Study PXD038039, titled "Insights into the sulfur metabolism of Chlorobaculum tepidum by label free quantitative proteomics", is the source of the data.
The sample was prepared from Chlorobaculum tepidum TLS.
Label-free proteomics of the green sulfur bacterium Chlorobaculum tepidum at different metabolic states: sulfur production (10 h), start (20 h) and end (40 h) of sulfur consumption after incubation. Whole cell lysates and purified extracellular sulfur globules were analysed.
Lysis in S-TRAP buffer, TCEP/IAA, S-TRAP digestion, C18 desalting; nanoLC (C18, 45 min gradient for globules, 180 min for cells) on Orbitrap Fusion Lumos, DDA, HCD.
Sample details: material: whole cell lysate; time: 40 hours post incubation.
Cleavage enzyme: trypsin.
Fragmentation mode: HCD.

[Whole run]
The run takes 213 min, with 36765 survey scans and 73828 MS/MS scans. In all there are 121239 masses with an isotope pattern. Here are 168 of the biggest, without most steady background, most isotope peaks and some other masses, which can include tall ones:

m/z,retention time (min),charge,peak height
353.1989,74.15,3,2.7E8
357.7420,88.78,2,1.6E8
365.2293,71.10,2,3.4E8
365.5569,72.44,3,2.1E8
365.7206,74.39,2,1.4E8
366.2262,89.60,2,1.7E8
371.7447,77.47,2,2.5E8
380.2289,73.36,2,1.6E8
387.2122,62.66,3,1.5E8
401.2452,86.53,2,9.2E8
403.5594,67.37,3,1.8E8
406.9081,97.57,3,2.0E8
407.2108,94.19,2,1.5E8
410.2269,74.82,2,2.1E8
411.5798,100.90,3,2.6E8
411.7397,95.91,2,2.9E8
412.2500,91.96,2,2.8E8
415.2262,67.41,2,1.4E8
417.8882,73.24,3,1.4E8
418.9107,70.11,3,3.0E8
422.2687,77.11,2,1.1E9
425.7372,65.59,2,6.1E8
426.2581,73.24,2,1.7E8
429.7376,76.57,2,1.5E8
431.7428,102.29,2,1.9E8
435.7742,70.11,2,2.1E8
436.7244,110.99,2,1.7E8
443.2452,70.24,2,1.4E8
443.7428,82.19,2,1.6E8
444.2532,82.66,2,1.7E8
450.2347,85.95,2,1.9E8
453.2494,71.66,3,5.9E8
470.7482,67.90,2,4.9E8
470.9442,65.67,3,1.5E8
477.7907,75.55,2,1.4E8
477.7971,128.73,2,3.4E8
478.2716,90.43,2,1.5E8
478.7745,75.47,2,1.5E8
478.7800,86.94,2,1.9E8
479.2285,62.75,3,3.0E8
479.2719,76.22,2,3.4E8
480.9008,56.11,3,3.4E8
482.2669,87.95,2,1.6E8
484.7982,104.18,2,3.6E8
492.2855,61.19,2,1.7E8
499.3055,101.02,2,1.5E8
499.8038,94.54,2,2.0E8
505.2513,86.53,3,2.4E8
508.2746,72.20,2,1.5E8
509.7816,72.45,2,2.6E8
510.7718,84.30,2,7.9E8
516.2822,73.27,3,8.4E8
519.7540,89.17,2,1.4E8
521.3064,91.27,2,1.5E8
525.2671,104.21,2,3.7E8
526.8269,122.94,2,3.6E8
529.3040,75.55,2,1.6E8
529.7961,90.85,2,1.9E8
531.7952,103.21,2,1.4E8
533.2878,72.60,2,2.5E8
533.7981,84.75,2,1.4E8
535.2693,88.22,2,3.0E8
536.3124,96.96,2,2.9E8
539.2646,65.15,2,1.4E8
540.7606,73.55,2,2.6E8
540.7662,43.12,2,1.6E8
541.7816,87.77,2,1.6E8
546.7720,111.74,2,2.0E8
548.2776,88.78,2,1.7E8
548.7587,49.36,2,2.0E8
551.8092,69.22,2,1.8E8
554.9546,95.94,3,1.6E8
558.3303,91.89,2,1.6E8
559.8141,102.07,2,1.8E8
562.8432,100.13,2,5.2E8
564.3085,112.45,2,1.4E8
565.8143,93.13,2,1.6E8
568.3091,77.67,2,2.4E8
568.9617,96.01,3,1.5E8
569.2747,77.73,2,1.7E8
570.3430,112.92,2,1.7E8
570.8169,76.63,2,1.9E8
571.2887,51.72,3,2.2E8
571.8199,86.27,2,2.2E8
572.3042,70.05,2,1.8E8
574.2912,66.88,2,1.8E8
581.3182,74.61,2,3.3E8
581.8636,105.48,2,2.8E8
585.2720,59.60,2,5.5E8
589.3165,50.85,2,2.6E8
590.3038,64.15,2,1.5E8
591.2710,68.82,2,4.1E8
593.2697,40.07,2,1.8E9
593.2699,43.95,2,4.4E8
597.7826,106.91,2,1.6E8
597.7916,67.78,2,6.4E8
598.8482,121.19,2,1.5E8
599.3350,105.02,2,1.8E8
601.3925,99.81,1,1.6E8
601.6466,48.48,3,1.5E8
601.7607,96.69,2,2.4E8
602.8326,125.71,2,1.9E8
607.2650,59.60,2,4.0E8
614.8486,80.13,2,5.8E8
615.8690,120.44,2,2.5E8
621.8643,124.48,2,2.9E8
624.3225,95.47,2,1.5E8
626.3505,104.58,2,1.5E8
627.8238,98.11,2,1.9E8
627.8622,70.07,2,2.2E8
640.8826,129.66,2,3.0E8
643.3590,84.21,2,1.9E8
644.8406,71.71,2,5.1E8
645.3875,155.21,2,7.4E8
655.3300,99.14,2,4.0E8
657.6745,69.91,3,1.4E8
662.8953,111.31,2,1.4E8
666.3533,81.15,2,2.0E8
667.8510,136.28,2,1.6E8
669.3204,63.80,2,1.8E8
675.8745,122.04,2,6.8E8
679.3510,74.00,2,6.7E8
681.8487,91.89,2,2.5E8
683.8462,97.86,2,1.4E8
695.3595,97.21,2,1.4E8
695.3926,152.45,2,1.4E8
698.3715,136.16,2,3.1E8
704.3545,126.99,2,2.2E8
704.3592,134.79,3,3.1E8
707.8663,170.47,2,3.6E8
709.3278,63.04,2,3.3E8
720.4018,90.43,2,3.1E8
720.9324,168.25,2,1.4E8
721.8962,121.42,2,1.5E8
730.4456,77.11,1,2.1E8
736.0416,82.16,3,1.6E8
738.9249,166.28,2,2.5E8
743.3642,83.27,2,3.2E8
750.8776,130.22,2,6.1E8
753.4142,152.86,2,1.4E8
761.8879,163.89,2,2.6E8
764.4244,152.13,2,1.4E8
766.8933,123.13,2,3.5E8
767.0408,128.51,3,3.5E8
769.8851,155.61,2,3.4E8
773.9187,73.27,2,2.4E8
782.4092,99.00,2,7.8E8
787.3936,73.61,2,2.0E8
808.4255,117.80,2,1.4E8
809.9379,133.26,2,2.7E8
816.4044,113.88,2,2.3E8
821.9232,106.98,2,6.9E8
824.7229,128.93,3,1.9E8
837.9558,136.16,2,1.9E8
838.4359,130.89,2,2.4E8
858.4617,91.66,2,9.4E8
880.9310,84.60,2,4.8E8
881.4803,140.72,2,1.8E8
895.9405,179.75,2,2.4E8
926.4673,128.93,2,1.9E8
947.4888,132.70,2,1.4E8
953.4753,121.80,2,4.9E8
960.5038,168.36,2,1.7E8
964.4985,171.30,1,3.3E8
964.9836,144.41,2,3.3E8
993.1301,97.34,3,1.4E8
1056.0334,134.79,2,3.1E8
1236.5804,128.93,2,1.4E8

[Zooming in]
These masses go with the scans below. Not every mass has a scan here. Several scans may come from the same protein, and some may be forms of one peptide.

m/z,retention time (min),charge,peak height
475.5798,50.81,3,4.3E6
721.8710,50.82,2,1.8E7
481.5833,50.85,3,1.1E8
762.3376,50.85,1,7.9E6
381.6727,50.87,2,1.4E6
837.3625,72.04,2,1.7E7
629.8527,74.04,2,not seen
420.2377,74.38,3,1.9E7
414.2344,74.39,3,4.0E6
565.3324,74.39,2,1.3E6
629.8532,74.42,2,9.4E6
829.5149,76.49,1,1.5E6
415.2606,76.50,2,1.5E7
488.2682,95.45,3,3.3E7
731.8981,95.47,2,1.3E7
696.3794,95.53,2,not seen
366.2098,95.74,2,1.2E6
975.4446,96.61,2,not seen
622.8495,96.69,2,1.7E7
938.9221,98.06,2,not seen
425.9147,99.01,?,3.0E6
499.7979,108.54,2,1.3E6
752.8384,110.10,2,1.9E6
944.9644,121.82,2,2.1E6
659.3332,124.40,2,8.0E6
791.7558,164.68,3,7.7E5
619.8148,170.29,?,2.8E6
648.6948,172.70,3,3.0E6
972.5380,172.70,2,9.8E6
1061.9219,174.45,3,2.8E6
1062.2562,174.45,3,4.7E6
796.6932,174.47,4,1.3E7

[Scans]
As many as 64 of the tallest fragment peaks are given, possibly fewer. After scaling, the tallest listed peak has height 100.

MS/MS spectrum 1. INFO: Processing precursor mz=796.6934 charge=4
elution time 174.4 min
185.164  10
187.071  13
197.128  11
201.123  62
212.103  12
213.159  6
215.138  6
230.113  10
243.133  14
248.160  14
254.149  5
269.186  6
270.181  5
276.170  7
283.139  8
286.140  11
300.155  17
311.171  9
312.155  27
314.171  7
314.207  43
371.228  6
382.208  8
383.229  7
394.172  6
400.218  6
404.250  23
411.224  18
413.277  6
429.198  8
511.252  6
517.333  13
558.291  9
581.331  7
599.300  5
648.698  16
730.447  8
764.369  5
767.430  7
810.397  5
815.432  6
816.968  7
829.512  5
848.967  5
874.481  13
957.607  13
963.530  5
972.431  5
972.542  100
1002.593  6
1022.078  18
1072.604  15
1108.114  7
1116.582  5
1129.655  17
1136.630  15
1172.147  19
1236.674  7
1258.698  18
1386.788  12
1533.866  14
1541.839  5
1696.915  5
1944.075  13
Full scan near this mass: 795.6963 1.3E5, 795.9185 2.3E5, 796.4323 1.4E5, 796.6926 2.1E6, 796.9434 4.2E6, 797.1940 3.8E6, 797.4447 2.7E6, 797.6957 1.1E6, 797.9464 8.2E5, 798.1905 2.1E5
Ions assigned: 185.164 [int. IV-CO] | 187.071 [int. GE] | 197.128 [int. VP] | 201.123 [b2+] | 212.103 [int. GAT-H2O] | 213.159 [int. IV] | 215.138 [int. EL-CO] | 230.113 [int. GAT] | 243.133 [int. EL] | 248.160 [y2+] | 270.181 [int. IVG] | 276.170 [int. FK] | 286.140 [int. VGE] | 300.155 [int. GEL] | 312.155 [int. PVD] | 314.171 [int. LEA] | 314.207 [b3+] | 371.228 [int. LGVT] | 400.218 [int. GDKV] | 404.250 [y4+] | 411.224 [int. VPVD] | 413.277 [b4+] | 429.198 [int. GELE] | 517.333 [y5+] | 558.291 [int. PVDVF] | 581.331 [b6-H2O+] | 648.698 [y18+++] | 730.447 [y7+] | 767.430 [y14++] | 816.968 [y15++] | 829.512 [y8+] | 874.481 [y16++] | 957.607 [y9+] | 963.530 [b19++] | 972.542 [y18++] | 1022.078 [y19++] | 1072.604 [y20++] | 1108.114 [y21++] | 1129.655 [y11+] | 1136.630 [y22++] | 1172.147 [y23++] | 1236.674 [y24++] | 1258.698 [y12+] | 1386.788 [y13+] | 1533.866 [y14+] | 1944.075 [y18+]
Peptide: SLIVGELEAGATVPVDVFKEGDKVNVLGVTK (confidence 0.99)
From: Large ribosomal subunit protein uL3 (rplC, Q8KAH2)

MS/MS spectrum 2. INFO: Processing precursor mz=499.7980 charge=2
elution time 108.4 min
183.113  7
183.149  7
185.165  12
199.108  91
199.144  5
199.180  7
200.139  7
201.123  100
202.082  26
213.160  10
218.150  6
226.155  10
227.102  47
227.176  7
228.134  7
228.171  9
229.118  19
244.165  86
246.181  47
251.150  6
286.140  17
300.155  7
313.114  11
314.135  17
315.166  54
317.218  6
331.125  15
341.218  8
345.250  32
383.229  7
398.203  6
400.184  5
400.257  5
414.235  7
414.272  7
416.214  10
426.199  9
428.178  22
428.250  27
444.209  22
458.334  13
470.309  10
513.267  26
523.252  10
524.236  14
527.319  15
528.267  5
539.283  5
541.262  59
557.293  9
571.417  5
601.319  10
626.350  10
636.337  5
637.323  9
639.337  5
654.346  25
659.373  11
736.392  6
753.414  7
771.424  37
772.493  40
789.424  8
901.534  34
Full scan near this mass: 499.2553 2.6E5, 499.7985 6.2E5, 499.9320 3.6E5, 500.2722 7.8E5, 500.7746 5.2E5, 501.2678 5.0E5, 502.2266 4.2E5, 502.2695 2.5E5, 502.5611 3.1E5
Ions assigned: 185.165 [int. IV-CO] | 199.108 [a2+] | 199.144 [int. VV] | 199.180 [int. LI-CO] | 200.139 [int. NL-CO] | 202.082 [int. SN] | 213.160 [int. IV] | 227.102 [b2+] | 227.176 [int. LI] | 228.134 [int. NL] | 228.171 [y2-H2O+] | 246.181 [y2+] | 286.140 [a3+] | 313.114 [int. ESN-H2O] | 314.135 [b3+] | 315.166 [int. SNL] | 331.125 [int. ESN] | 341.218 [int. NLI] | 345.250 [y3+] | 400.184 [a4+] | 428.178 [b4+] | 428.250 [int. SNLI] | 444.209 [int. ESNL] | 458.334 [y4+] | 513.267 [a5+] | 523.252 [b5-H2O+] | 524.236 [b5-NH3+] | 541.262 [b5+] | 571.417 [y5+] | 626.350 [a6+] | 636.337 [b6-H2O+] | 637.323 [b6-NH3+] | 654.346 [b6+] | 736.392 [b7-NH3+] | 753.414 [b7+] | 772.493 [y7+] | 901.534 [y8+]
Peptide: PESNLIVVK (confidence 0.99)
From: Large ribosomal subunit protein uL3 (rplC, Q8KAH2)

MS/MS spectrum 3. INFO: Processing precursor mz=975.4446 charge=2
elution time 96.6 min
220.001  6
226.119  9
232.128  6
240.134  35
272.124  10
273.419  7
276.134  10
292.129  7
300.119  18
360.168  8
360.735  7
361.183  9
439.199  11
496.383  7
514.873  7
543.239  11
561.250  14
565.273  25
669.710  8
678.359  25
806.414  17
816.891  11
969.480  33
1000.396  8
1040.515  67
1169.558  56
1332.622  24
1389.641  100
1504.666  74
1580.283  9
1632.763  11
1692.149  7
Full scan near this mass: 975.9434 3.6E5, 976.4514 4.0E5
Ions assigned: 292.129 [int. YQ] | 300.119 [b3-H2O+] | 361.183 [y3+] | 543.239 [b5-H2O+] | 561.250 [b5+] | 565.273 [y5+] | 678.359 [y6+] | 806.414 [y7+] | 816.891 [y14++] | 969.480 [y8+] | 1040.515 [y9+] | 1169.558 [y10+] | 1332.622 [y11+] | 1389.641 [y12+] | 1504.666 [y13+] | 1632.763 [y14+]
Peptide: STEKDGYEAYQLGFGER (confidence 0.99)
From: Large ribosomal subunit protein uL3 (rplC, Q8KAH2)

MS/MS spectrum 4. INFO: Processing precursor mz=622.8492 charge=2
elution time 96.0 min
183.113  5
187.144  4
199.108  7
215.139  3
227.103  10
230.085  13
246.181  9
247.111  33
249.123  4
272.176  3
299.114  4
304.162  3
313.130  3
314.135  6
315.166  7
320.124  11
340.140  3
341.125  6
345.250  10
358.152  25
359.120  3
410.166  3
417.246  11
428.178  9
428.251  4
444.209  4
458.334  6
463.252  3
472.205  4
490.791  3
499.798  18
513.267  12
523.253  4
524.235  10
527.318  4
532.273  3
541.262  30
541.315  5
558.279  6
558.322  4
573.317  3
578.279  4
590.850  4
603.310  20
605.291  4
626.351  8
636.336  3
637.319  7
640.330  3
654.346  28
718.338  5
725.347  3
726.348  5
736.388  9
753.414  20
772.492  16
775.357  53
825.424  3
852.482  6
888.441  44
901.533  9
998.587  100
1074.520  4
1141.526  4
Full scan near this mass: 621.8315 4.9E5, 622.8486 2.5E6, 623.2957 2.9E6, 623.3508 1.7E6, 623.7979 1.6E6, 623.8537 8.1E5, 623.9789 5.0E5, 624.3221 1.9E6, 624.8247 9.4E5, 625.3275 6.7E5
Against scan 2, this peptide measures about 246.10 Da heavier. Recurring here: that scan's y2+, y3+, y4+, y7+ and y8+.
Ions assigned: 183.113 [b2-CH4SO+] | 246.181 [y2+] | 247.111 [b2+] | 314.135 [int. PES] | 315.166 [int. SNL] | 345.250 [y3+] | 428.178 [int. PESN] | 428.251 [int. SNLI] | 444.209 [int. ESNL] | 458.334 [y4+] | 490.791 [y9-H2O++] | 499.798 [y9++] | 541.262 [int. PESNL] | 541.315 [y10-CH4SO++] | 573.317 [y10++] | 590.850 [prec-CH4SO++] | 654.346 [int. PESNLI] | 772.492 [y7+] | 901.533 [y8+] | 998.587 [y9+]
Peptide: VM(+15.99)PESNLIVVK (confidence 0.99)
From: Large ribosomal subunit protein uL3 (rplC, Q8KAH2)
Apparently also in the isolation window: NGWIGDADIER, charge 2, m/z 623.30; its peaks: 304.162 [y2+] | 358.152 [b3+] | 417.246 [y3+] | 532.273 [y4+] | 603.310 [y5+] | 718.338 [y6+] | 775.357 [y7+] | 888.441 [y8+] | 1074.520 [y9+]

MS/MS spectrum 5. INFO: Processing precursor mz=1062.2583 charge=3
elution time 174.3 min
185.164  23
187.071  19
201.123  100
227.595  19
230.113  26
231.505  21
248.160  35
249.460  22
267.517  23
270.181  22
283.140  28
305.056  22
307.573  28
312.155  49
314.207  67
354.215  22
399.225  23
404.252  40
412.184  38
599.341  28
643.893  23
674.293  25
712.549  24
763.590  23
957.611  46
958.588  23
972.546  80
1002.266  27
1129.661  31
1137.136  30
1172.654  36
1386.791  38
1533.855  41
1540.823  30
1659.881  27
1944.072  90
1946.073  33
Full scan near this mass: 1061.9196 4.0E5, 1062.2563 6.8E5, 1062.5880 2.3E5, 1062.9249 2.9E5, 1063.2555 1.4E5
Ions assigned: 187.071 [int. GE] | 201.123 [b2+] | 230.113 [int. GAT] | 248.160 [y2+] | 270.181 [int. IVG] | 312.155 [int. PVD] | 314.207 [b3+] | 399.225 [int. IVGE] | 404.252 [y4+] | 599.341 [b6+] | 957.611 [y9+] | 972.546 [y18++] | 1129.661 [y11+] | 1386.791 [y13+] | 1533.855 [y14+] | 1944.072 [y18+]
Peptide: SLIVGELEAGATVPVDVFKEGDKVNVLGVTK via the M+1 peak (confidence 0.90)
From: Large ribosomal subunit protein uL3 (rplC, Q8KAH2)

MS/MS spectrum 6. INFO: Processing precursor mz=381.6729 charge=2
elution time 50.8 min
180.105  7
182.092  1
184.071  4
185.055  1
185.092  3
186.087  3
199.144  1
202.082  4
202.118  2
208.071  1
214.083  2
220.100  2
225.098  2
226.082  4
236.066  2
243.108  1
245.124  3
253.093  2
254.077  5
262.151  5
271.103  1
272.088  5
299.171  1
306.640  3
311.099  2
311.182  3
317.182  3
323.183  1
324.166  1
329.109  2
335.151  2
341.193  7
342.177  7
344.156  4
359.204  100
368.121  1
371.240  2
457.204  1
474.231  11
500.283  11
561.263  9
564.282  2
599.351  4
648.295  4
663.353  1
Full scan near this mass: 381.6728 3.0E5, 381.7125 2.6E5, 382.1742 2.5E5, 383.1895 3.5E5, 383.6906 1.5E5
Ions assigned: 184.071 [b3-H2O+] | 185.092 [int. PS] | 202.082 [b3+] | 245.124 [y2-NH3+] | 262.151 [y2+] | 271.103 [b4-H2O+] | 341.193 [y3-H2O+] | 342.177 [y3-NH3+] | 344.156 [y7-H2O++] | 359.204 [y3+] | 457.204 [y4-NH3+] | 474.231 [y4+] | 561.263 [y5+] | 648.295 [y6+]
Peptide: GGSSDPSR (confidence 0.99)
From: Large ribosomal subunit protein uL3 (rplC, Q8KAH2)

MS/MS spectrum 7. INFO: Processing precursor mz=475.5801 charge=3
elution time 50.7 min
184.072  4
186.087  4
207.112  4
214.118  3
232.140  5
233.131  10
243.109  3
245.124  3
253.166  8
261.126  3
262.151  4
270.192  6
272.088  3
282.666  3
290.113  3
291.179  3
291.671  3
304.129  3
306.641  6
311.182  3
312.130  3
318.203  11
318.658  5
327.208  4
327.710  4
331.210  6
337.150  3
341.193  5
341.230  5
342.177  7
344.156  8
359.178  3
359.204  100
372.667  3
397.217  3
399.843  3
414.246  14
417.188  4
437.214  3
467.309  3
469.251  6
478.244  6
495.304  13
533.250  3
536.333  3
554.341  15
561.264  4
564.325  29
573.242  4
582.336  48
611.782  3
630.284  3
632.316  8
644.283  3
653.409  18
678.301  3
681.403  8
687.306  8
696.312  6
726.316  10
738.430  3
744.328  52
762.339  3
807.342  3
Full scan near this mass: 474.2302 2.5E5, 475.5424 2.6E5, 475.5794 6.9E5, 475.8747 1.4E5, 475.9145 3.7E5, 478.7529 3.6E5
Against scan 6, the neutral mass is about 662.39 Da heavier. The peaks in common include scan 6's y2+, y3+ and y5+.
Ions assigned: 184.072 [int. GGS(-18.01)] | 214.118 [int. VGG] | 245.124 [y2-NH3+] | 253.166 [b2-NH3+] | 262.151 [y2+] | 270.192 [b2+] | 272.088 [int. S(-18.01)SD] | 282.666 [b6-H2O++] | 291.671 [b6++] | 306.641 [y6-H2O++] | 341.193 [y3-H2O+] | 341.230 [b3+] | 342.177 [y3-NH3+] | 344.156 [y7++] | 359.204 [y3+] | 372.667 [y8++] | 467.309 [a5+] | 495.304 [b5+] | 554.341 [a6+] | 561.264 [y5+] | 564.325 [b6-H2O+] | 582.336 [b6+] | 630.284 [y6+] | 653.409 [a7+] | 681.403 [b7+] | 687.306 [y7+] | 726.316 [y8-H2O+] | 738.430 [b8+] | 744.328 [y8+]
Peptide: LRAPGSVGGS(-18.01)SDPSR (confidence 0.70); LRAPGSVGGSSD(-18.01)PSR (confidence 0.10); LRAPGSVGGSS(-18.01)DPSR (confidence 0.05)
From: Large ribosomal subunit protein uL3 (rplC, Q8KAH2)

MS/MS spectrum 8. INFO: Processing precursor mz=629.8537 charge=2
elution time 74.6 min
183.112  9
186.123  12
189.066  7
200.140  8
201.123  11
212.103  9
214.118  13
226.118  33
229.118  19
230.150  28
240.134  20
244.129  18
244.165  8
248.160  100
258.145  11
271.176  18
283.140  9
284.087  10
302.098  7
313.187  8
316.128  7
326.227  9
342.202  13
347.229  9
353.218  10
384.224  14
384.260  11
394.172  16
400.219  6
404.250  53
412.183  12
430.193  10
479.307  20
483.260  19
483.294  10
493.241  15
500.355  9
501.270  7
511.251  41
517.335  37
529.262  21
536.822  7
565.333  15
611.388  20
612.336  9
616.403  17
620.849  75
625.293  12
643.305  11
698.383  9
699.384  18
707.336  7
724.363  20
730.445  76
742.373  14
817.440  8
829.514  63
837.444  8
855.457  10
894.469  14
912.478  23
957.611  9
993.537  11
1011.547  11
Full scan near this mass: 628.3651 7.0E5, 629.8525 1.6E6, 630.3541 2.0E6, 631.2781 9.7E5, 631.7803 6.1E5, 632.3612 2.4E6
Relative to scan 1, the neutral mass is about 1925.05 Da lighter. Shared peaks include that scan's y2+, y4+, y5+, y7+, y8+ and y9+.
Ions assigned: 183.112 [int. VT-H2O] | 186.123 [int. VN-CO] | 201.123 [int. VT] | 214.118 [int. VN] | 230.150 [y2-H2O+] | 240.134 [int. GVT-H2O] | 244.129 [int. DK] | 248.160 [y2+] | 258.145 [int. GVT] | 284.087 [b3-H2O+] | 302.098 [b3+] | 313.187 [int. VNV] | 347.229 [y3+] | 384.224 [int. NVLG] | 400.219 [int. GDKV] | 404.250 [y4+] | 412.183 [b4-H2O+] | 430.193 [b4+] | 479.307 [y9++] | 501.270 [a5+] | 511.251 [b5-H2O+] | 517.335 [y5+] | 529.262 [b5+] | 536.822 [y10++] | 565.333 [y11++] | 616.403 [y6+] | 620.849 [prec-H2O++] | 625.293 [b6-H2O+] | 643.305 [b6+] | 724.363 [b7-H2O+] | 730.445 [y7+] | 742.373 [b7+] | 829.514 [y8+] | 837.444 [b8-H2O+] | 855.457 [b8+] | 894.469 [b9-H2O+] | 912.478 [b9+] | 957.611 [y9+] | 993.537 [b10-H2O+] | 1011.547 [b10+]
Peptide: EGDKVNVLGVTK (confidence 0.99)
From: Large ribosomal subunit protein uL3 (rplC, Q8KAH2)

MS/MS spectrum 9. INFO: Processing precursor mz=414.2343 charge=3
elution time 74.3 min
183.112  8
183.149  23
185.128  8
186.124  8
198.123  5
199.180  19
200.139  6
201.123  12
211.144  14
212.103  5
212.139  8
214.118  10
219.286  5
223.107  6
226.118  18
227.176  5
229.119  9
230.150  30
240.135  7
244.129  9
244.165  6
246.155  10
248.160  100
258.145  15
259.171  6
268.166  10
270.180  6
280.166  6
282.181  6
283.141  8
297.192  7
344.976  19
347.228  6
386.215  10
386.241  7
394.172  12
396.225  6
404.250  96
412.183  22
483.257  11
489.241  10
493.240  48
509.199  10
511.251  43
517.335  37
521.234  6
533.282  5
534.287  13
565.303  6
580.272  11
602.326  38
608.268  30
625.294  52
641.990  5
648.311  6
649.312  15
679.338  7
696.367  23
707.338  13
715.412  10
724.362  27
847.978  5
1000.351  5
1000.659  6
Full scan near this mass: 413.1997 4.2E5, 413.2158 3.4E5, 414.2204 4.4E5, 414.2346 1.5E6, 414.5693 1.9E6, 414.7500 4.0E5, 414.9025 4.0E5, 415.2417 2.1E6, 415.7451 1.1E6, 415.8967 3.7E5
Against scan 8, this peptide measures about 18.01 Da lighter. The peaks in common include scan 8's y2+, y3+, y4+ and y5+. Moved by the same mass: that scan's b4+ to 412.183, b5+ to 511.251, b6+ to 625.294, b7+ to 724.362.
Ions assigned: 183.112 [int. VT-H2O] | 186.124 [int. VN-CO] | 201.123 [int. VT] | 214.118 [int. VN] | 230.150 [y2-H2O+] | 240.135 [int. GVT-H2O] | 244.129 [int. DK] | 248.160 [y2+] | 258.145 [int. GVT] | 259.171 [y5++] | 270.180 [int. VLG] | 347.228 [y3+] | 386.241 [y4-H2O+] | 394.172 [b4-H2O+] | 404.250 [y4+] | 412.183 [b4+] | 483.257 [a5+] | 493.240 [b5-H2O+] | 511.251 [b5+] | 517.335 [y5+] | 608.268 [b6-NH3+] | 625.294 [b6+] | 696.367 [a7+] | 707.338 [b7-NH3+] | 724.362 [b7+]
Peptide: (-18.01)-EGDKVNVLGVTK (confidence 0.70)
From: Large ribosomal subunit protein uL3 (rplC, Q8KAH2), if the peptide is right

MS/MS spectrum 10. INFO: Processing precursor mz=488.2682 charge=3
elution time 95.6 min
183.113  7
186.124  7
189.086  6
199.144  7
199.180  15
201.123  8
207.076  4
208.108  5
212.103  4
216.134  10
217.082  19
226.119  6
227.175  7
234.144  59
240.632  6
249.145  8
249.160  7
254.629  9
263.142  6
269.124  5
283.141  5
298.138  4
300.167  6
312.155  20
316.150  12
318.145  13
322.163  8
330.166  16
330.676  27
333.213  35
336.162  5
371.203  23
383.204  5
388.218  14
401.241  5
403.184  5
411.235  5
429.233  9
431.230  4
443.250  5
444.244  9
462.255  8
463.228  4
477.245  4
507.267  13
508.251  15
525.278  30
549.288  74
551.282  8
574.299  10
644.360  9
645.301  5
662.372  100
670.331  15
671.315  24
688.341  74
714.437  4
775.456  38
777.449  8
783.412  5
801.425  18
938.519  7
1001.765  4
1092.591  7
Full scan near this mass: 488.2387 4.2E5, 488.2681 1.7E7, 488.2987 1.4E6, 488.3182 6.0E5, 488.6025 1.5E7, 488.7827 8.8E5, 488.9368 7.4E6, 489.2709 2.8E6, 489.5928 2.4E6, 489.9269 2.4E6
Ions assigned: 183.113 [int. LS-H2O] | 186.124 [int. GK] | 189.086 [int. SE-CO] | 199.180 [int. IL-CO] | 201.123 [int. LS] | 212.103 [int. NP] | 216.134 [y2-H2O+] | 217.082 [int. SE] | 226.119 [b5-NH3++] | 227.175 [int. IL] | 234.144 [y2+] | 254.629 [b6-NH3++] | 263.142 [b6++] | 269.124 [int. NPG] | 298.138 [int. SEV-H2O] | 300.167 [int. GKN] | 312.155 [int. LSE-H2O] | 316.150 [int. SEV] | 318.145 [int. PGY] | 330.166 [int. LSE] | 333.213 [y3+] | 336.162 [b7-NH3++] | 371.203 [b4+] | 403.184 [int. SEVS] | 429.233 [int. LSEV] | 431.230 [int. PGYI] | 443.250 [int. ILSE] | 444.244 [y4-H2O+] | 462.255 [y4+] | 507.267 [b6-H2O+] | 508.251 [b6-NH3+] | 525.278 [b6+] | 549.288 [y5+] | 644.360 [y6-H2O+] | 662.372 [y6+] | 670.331 [b7-H2O+] | 671.315 [b7-NH3+] | 688.341 [b7+] | 775.456 [y7+] | 783.412 [b8-H2O+] | 801.425 [b8+] | 938.519 [y8+] | 1092.591 [y10+]
Peptide: AGKNPGYILSEVSK (confidence 0.99)
From: Large ribosomal subunit protein uL3 (rplC, Q8KAH2)

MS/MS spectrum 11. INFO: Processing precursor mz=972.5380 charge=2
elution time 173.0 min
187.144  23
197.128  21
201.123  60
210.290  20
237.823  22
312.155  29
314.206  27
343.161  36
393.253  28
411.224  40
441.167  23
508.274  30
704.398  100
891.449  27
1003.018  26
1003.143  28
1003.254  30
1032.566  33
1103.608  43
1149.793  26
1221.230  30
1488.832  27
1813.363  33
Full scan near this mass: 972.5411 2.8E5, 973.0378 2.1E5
Relative to scan 1, this peptide measures about 1239.68 Da lighter. Recurring here: scan 1's b2+ and b3+. Shifted by that mass: scan 1's y18+ to 704.398 (y6+ here).
Ions assigned: 197.128 [int. VP] | 201.123 [b2+] | 312.155 [int. PVD] | 314.206 [b3+] | 393.253 [y3+] | 411.224 [int. VPVD] | 508.274 [y4+] | 704.398 [y6+] | 1032.566 [y10+] | 1103.608 [y11+]
Peptide: SLIVGELEAGATVPVDVFK (confidence 0.90)
From: Large ribosomal subunit protein uL3 (rplC, Q8KAH2)

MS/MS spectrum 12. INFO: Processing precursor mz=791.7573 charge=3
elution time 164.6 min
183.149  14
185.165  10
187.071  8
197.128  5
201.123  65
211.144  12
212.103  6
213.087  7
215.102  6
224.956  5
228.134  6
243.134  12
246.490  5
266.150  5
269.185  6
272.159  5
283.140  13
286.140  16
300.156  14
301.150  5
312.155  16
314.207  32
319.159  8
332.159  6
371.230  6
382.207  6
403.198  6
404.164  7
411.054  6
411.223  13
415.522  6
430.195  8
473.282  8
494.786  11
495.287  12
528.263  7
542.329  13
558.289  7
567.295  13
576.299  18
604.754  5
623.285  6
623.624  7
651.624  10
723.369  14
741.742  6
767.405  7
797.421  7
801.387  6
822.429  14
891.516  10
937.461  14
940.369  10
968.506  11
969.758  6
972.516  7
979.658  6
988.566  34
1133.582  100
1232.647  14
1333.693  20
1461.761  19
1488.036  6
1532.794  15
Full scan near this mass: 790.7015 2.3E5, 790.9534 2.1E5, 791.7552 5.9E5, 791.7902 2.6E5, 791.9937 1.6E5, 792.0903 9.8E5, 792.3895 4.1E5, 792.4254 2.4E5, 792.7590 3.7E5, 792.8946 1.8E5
Relative to scan 11, this peptide measures about 429.19 Da heavier. Recurring here: scan 11's b2+ and b3+. Moved by the same mass: that scan's y3+ to 822.429 (y7+ here), y4+ to 937.461 (y8+ here), y6+ to 1133.582 (y10+ here), y10+ to 1461.761 (y14+ here), y11+ to 1532.794 (y15+ here).
Ions assigned: 187.071 [int. GE] | 197.128 [int. VP] | 201.123 [b2+] | 215.102 [int. VD] | 243.134 [int. EL] | 272.159 [int. ATV] | 286.140 [int. VGE] | 300.156 [int. GEL] | 301.150 [y3-H2O+] | 312.155 [int. PVD] | 314.207 [b3+] | 319.159 [y3+] | 411.223 [int. VPVD] | 430.195 [y4-H2O+] | 558.289 [y5-H2O+] | 567.295 [y10++] | 576.299 [y5+] | 723.369 [y6+] | 822.429 [y7+] | 937.461 [y8+] | 1133.582 [y10+] | 1232.647 [y11+] | 1333.693 [y12+] | 1461.761 [y14+] | 1532.794 [y15+]
Peptide: SLIVGELEAGATVPVDVFKEGDK (confidence 0.99)
From: Large ribosomal subunit protein uL3 (rplC, Q8KAH2)

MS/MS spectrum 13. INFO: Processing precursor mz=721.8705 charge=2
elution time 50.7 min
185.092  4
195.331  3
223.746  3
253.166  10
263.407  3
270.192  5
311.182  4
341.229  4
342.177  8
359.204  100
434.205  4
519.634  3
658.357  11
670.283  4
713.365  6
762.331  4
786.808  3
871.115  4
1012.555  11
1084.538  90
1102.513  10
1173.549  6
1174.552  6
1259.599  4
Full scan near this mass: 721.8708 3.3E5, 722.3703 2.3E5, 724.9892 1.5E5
Ions assigned: 185.092 [int. PS] | 253.166 [b2-NH3+] | 270.192 [b2+] | 341.229 [b3+] | 342.177 [y3-NH3+] | 359.204 [y3+] | 762.331 [y8+] | 1084.538 [b12+] | 1102.513 [y12+] | 1173.549 [y13+] | 1174.552 [y13+ isotope]
Peptide: LRAPGSVGGSSDPSR (confidence 0.90)
From: Large ribosomal subunit protein uL3 (rplC, Q8KAH2)

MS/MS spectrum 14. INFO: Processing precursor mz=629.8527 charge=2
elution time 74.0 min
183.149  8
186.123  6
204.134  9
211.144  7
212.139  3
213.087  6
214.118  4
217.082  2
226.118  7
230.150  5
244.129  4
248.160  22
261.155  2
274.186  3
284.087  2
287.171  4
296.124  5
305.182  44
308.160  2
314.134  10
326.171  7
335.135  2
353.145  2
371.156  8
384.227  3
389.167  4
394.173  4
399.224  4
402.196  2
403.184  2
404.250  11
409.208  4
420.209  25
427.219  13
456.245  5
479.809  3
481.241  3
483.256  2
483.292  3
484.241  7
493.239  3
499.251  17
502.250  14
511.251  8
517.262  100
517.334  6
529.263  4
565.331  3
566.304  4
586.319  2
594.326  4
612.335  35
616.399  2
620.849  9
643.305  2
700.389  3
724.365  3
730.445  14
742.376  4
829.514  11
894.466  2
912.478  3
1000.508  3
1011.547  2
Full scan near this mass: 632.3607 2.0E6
The same precursor as scan 8. Shared peaks include scan 8's b10+, y2+, y4+, y5+, y6+, y7+, y8+ and y11++.
Ions assigned: 230.150 [y2-H2O+] | 248.160 [y2+] | 284.087 [b3-H2O+] | 384.227 [int. NVLG] | 404.250 [y4+] | 511.251 [b5-H2O+] | 517.334 [y5+] | 529.263 [b5+] | 565.331 [y11++] | 616.399 [y6+] | 620.849 [prec-H2O++] | 643.305 [b6+] | 724.365 [b7-H2O+] | 730.445 [y7+] | 742.376 [b7+] | 829.514 [y8+] | 894.466 [b9-H2O+] | 912.478 [b9+] | 1011.547 [b10+]
Peptide: EGDKVNVLGVTK (confidence 0.99)
From: Large ribosomal subunit protein uL3 (rplC, Q8KAH2)

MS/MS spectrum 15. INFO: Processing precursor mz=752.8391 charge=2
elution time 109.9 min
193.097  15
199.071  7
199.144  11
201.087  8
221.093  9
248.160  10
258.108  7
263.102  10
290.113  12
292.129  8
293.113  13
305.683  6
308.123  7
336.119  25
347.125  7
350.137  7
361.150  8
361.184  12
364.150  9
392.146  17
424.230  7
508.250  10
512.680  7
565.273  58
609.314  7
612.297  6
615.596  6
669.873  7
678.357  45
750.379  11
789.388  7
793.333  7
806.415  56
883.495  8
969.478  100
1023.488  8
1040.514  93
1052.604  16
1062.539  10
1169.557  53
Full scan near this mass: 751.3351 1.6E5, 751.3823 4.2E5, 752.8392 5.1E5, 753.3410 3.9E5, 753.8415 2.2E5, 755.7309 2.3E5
Against scan 3, this peptide measures about 445.21 Da lighter. Recurring here: that scan's y3+, y5+, y6+, y7+, y8+, y9+ and y10+.
Ions assigned: 193.097 [int. GY-CO] | 201.087 [int. EA] | 221.093 [int. GY] | 292.129 [int. YQ] | 293.113 [int. YE] | 308.123 [a3+] | 336.119 [b3+] | 350.137 [int. GYE] | 361.184 [y3+] | 364.150 [int. YEA] | 508.250 [y4+] | 565.273 [y5+] | 678.357 [y6+] | 789.388 [y7-NH3+] | 806.415 [y7+] | 969.478 [y8+] | 1023.488 [y9-NH3+] | 1040.514 [y9+] | 1169.557 [y10+]
Peptide: DGYEAYQLGFGER (confidence 0.99)
From: Large ribosomal subunit protein uL3 (rplC, Q8KAH2)

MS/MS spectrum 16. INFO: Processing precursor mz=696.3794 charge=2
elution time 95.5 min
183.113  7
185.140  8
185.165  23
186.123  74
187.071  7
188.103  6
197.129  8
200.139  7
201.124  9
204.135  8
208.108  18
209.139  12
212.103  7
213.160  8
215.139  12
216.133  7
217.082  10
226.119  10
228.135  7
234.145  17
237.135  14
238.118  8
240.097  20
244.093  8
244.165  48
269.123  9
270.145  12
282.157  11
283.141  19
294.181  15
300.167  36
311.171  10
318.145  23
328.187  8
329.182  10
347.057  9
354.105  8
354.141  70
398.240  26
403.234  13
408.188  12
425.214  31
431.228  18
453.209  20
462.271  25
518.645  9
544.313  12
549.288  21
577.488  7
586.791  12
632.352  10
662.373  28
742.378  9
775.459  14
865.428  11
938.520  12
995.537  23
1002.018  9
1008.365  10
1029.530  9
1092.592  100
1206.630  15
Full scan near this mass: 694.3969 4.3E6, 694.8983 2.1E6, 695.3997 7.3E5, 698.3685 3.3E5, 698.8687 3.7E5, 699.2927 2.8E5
Against scan 10, the neutral mass is about 71.04 Da lighter. Shared peaks include that scan's y2+, y5+, y6+, y7+, y8+ and y10+. Moved by the same mass: scan 10's b4+ to 300.167 (b3+ here).
Ions assigned: 186.123 [b2+] | 216.133 [y2-H2O+] | 234.145 [y2+] | 269.123 [int. NPG] | 282.157 [b3-H2O+] | 283.141 [b3-NH3+] | 300.167 [b3+] | 318.145 [int. PGY] | 431.228 [int. PGYI] | 544.313 [int. PGYIL] | 549.288 [y5+] | 662.373 [y6+] | 775.459 [y7+] | 938.520 [y8+] | 995.537 [y9+] | 1092.592 [y10+] | 1206.630 [y11+]
Peptide: GKNPGYILSEVSK (confidence 0.99)
From: Large ribosomal subunit protein uL3 (rplC, Q8KAH2)

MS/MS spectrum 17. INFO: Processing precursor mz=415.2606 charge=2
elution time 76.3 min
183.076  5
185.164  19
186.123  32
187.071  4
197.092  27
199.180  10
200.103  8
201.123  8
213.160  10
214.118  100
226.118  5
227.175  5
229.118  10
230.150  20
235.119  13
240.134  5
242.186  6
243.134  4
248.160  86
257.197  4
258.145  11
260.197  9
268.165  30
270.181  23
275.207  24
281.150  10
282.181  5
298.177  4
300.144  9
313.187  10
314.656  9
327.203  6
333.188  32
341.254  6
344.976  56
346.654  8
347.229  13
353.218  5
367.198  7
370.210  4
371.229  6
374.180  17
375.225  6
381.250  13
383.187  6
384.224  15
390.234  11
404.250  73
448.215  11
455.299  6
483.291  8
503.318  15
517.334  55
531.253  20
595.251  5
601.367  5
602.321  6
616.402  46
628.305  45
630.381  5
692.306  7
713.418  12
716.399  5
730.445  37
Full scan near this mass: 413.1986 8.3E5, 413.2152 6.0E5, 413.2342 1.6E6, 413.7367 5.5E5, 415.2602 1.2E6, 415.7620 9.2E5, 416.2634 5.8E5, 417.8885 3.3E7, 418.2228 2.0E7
Against scan 14, the neutral mass is about 429.18 Da lighter. Recurring here: that scan's y2+, y4+, y5+, y6+ and y7+. Moved by the same mass: scan 14's b6+ to 214.118 (b2+ here), b7+ to 313.187 (b3+ here), b9+ to 483.291 (b5+ here).
Ions assigned: 185.164 [int. VL-CO] | 186.123 [a2+] | 197.092 [b2-NH3+] | 201.123 [int. VT] | 213.160 [int. VL] | 214.118 [b2+] | 230.150 [y2-H2O+] | 240.134 [int. GVT-H2O] | 248.160 [y2+] | 258.145 [int. GVT] | 270.181 [int. VLG] | 313.187 [b3+] | 327.203 [int. NVL] | 347.229 [y3+] | 371.229 [int. LGVT] | 384.224 [int. NVLG] | 404.250 [y4+] | 455.299 [a5+] | 483.291 [b5+] | 517.334 [y5+] | 616.402 [y6+] | 713.418 [y7-NH3+] | 730.445 [y7+]
Peptide: VNVLGVTK (confidence 0.99)
From: Large ribosomal subunit protein uL3 (rplC, Q8KAH2)

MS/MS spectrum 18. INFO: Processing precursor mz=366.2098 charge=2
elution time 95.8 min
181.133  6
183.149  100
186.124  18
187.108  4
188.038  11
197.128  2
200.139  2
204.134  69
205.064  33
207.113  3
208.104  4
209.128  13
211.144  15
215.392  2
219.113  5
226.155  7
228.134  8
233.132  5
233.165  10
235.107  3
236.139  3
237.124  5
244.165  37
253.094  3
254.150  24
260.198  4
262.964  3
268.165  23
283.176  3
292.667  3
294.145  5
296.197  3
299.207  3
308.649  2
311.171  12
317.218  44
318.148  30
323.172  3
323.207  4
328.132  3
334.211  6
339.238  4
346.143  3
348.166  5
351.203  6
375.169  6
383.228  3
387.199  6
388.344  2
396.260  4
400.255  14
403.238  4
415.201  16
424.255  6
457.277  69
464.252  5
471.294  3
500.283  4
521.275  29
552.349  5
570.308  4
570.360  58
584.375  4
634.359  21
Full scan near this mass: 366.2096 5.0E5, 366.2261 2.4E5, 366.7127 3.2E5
Ions assigned: no assignments
Peptide: unidentified

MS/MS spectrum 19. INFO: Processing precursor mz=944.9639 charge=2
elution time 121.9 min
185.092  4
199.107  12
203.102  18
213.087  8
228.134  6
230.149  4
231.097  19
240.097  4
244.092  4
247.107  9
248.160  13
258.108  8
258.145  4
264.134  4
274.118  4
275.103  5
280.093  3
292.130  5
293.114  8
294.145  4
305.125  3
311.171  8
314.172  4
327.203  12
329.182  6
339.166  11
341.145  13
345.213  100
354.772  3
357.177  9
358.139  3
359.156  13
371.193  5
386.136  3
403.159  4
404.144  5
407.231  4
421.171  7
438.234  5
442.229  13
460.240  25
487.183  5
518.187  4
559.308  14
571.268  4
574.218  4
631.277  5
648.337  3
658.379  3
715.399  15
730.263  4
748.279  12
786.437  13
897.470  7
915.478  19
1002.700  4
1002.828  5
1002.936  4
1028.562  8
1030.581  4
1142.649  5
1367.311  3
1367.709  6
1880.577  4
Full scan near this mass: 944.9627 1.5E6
Ions assigned: no assignments
Peptide: no confident match

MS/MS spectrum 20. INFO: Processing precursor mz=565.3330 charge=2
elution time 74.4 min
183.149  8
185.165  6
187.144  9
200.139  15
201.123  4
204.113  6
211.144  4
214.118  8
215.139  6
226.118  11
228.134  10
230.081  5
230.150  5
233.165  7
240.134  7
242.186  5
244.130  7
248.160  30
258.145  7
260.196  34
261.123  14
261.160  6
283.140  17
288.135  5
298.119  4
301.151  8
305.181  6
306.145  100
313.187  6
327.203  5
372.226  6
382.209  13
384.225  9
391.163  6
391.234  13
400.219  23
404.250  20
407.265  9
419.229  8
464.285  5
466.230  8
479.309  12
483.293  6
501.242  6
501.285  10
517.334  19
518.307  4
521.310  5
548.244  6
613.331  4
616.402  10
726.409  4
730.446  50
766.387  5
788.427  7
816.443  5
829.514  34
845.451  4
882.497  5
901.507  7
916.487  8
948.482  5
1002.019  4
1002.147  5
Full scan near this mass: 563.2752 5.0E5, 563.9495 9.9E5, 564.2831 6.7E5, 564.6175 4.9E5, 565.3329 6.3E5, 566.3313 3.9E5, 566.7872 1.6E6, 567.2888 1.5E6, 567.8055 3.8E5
Compared with scan 14, the neutral mass is about 129.04 Da lighter. The peaks in common include that scan's y2+, y4+, y5+, y6+, y7+ and y8+. Moved by the same mass: scan 14's b5+ to 400.219 (b4+ here), b7+ to 613.331 (b6+ here), b10+ to 882.497 (b9+ here).
Ions assigned: 230.150 [y2-H2O+] | 240.134 [int. GVT-H2O] | 248.160 [y2+] | 258.145 [int. GVT] | 283.140 [b3-H2O+] | 301.151 [b3+] | 313.187 [int. VNV] | 327.203 [int. NVL] | 372.226 [a4+] | 382.209 [b4-H2O+] | 384.225 [int. NVLG] | 400.219 [b4+] | 404.250 [y4+] | 479.309 [y9++] | 517.334 [y5+] | 613.331 [b6+] | 616.402 [y6+] | 726.409 [b7+] | 730.446 [y7+] | 829.514 [y8+] | 882.497 [b9+]
Peptide: GDKVNVLGVTK (confidence 0.99)
From: Large ribosomal subunit protein uL3 (rplC, Q8KAH2)

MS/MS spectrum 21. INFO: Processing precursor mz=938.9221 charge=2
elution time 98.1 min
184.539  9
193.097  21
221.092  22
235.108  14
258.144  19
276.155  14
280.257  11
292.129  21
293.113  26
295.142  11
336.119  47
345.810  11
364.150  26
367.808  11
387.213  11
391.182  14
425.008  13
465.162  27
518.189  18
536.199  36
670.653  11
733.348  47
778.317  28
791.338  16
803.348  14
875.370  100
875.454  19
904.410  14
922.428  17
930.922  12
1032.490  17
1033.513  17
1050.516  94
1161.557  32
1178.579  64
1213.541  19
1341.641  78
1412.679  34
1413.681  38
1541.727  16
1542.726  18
Relative to scan 15, the neutral mass is about 372.17 Da heavier. The peaks in common include scan 15's b3+. Shifted by that mass: scan 15's y3+ to 733.348 (y6+ here), y6+ to 1050.516 (y9+ here), y7+ to 1178.579 (y10+ here), y8+ to 1341.641 (y11+ here), y9+ to 1412.679 (y12+ here).
Ions assigned: 193.097 [int. GY-CO] | 221.092 [int. GY] | 235.108 [int. AY] | 258.144 [y2-H2O+] | 276.155 [y2+] | 292.129 [int. YQ] | 293.113 [int. YE] | 336.119 [b3+] | 364.150 [int. YEA] | 391.182 [y3+] | 465.162 [b4+] | 518.189 [b5-H2O+] | 536.199 [b5+] | 733.348 [y6+] | 1050.516 [y9+] | 1161.557 [y10-NH3+] | 1178.579 [y10+] | 1341.641 [y11+] | 1412.679 [y12+] | 1413.681 [y12+ isotope] | 1541.727 [y13+] | 1542.726 [y13+ isotope]
Peptide: DGYEAYQLGFGERDEK (confidence 0.99)
From: Large ribosomal subunit protein uL3 (rplC, Q8KAH2)

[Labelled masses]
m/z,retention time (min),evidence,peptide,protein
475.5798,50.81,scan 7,LRAPGSVGGS(-18.01)SDPSR (site uncertain),rplC
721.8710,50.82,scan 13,LRAPGSVGGSSDPSR,rplC
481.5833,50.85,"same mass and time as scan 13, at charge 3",LRAPGSVGGSSDPSR,rplC
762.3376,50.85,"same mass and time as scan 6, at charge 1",GGSSDPSR,rplC
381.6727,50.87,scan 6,GGSSDPSR,rplC
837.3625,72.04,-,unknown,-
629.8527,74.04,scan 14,EGDKVNVLGVTK,rplC
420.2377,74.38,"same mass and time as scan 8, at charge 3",EGDKVNVLGVTK,rplC
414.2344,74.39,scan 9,(-18.01)-EGDKVNVLGVTK (uncertain),"rplC, if the peptide is right"
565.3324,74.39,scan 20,GDKVNVLGVTK,rplC
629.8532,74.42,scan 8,EGDKVNVLGVTK,rplC
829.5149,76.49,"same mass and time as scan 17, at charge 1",VNVLGVTK,rplC
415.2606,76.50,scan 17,VNVLGVTK,rplC
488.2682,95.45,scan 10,AGKNPGYILSEVSK,rplC
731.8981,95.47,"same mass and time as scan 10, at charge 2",AGKNPGYILSEVSK,rplC
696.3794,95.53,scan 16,GKNPGYILSEVSK,rplC
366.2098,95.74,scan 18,unknown,-
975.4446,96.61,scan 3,STEKDGYEAYQLGFGER,rplC
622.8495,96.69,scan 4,VM(+15.99)PESNLIVVK,rplC
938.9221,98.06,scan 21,DGYEAYQLGFGERDEK,rplC
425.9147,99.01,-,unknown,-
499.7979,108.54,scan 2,PESNLIVVK,rplC
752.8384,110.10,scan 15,DGYEAYQLGFGER,rplC
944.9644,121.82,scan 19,unknown,-
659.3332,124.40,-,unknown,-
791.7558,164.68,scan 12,SLIVGELEAGATVPVDVFKEGDK,rplC
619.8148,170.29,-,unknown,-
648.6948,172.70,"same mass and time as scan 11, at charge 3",SLIVGELEAGATVPVDVFK,rplC
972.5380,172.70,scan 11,SLIVGELEAGATVPVDVFK,rplC
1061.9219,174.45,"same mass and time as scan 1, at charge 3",SLIVGELEAGATVPVDVFKEGDKVNVLGVTK,rplC
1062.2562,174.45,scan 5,SLIVGELEAGATVPVDVFKEGDKVNVLGVTK via the M+1 peak,rplC
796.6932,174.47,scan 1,SLIVGELEAGATVPVDVFKEGDKVNVLGVTK,rplC

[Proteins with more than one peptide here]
- Scans 1, 2, 3, 4, 5, 6, 7, 8, 10, 11, 12, 13, 14, 15, 16, 17, 20 and 21: 15 peptides of Large ribosomal subunit protein uL3 (rplC, Q8KAH2). These scans cover residues 39-58, 71-115, 141-155 and 181-191 of its 209 residues. Scan 9 may belong here too.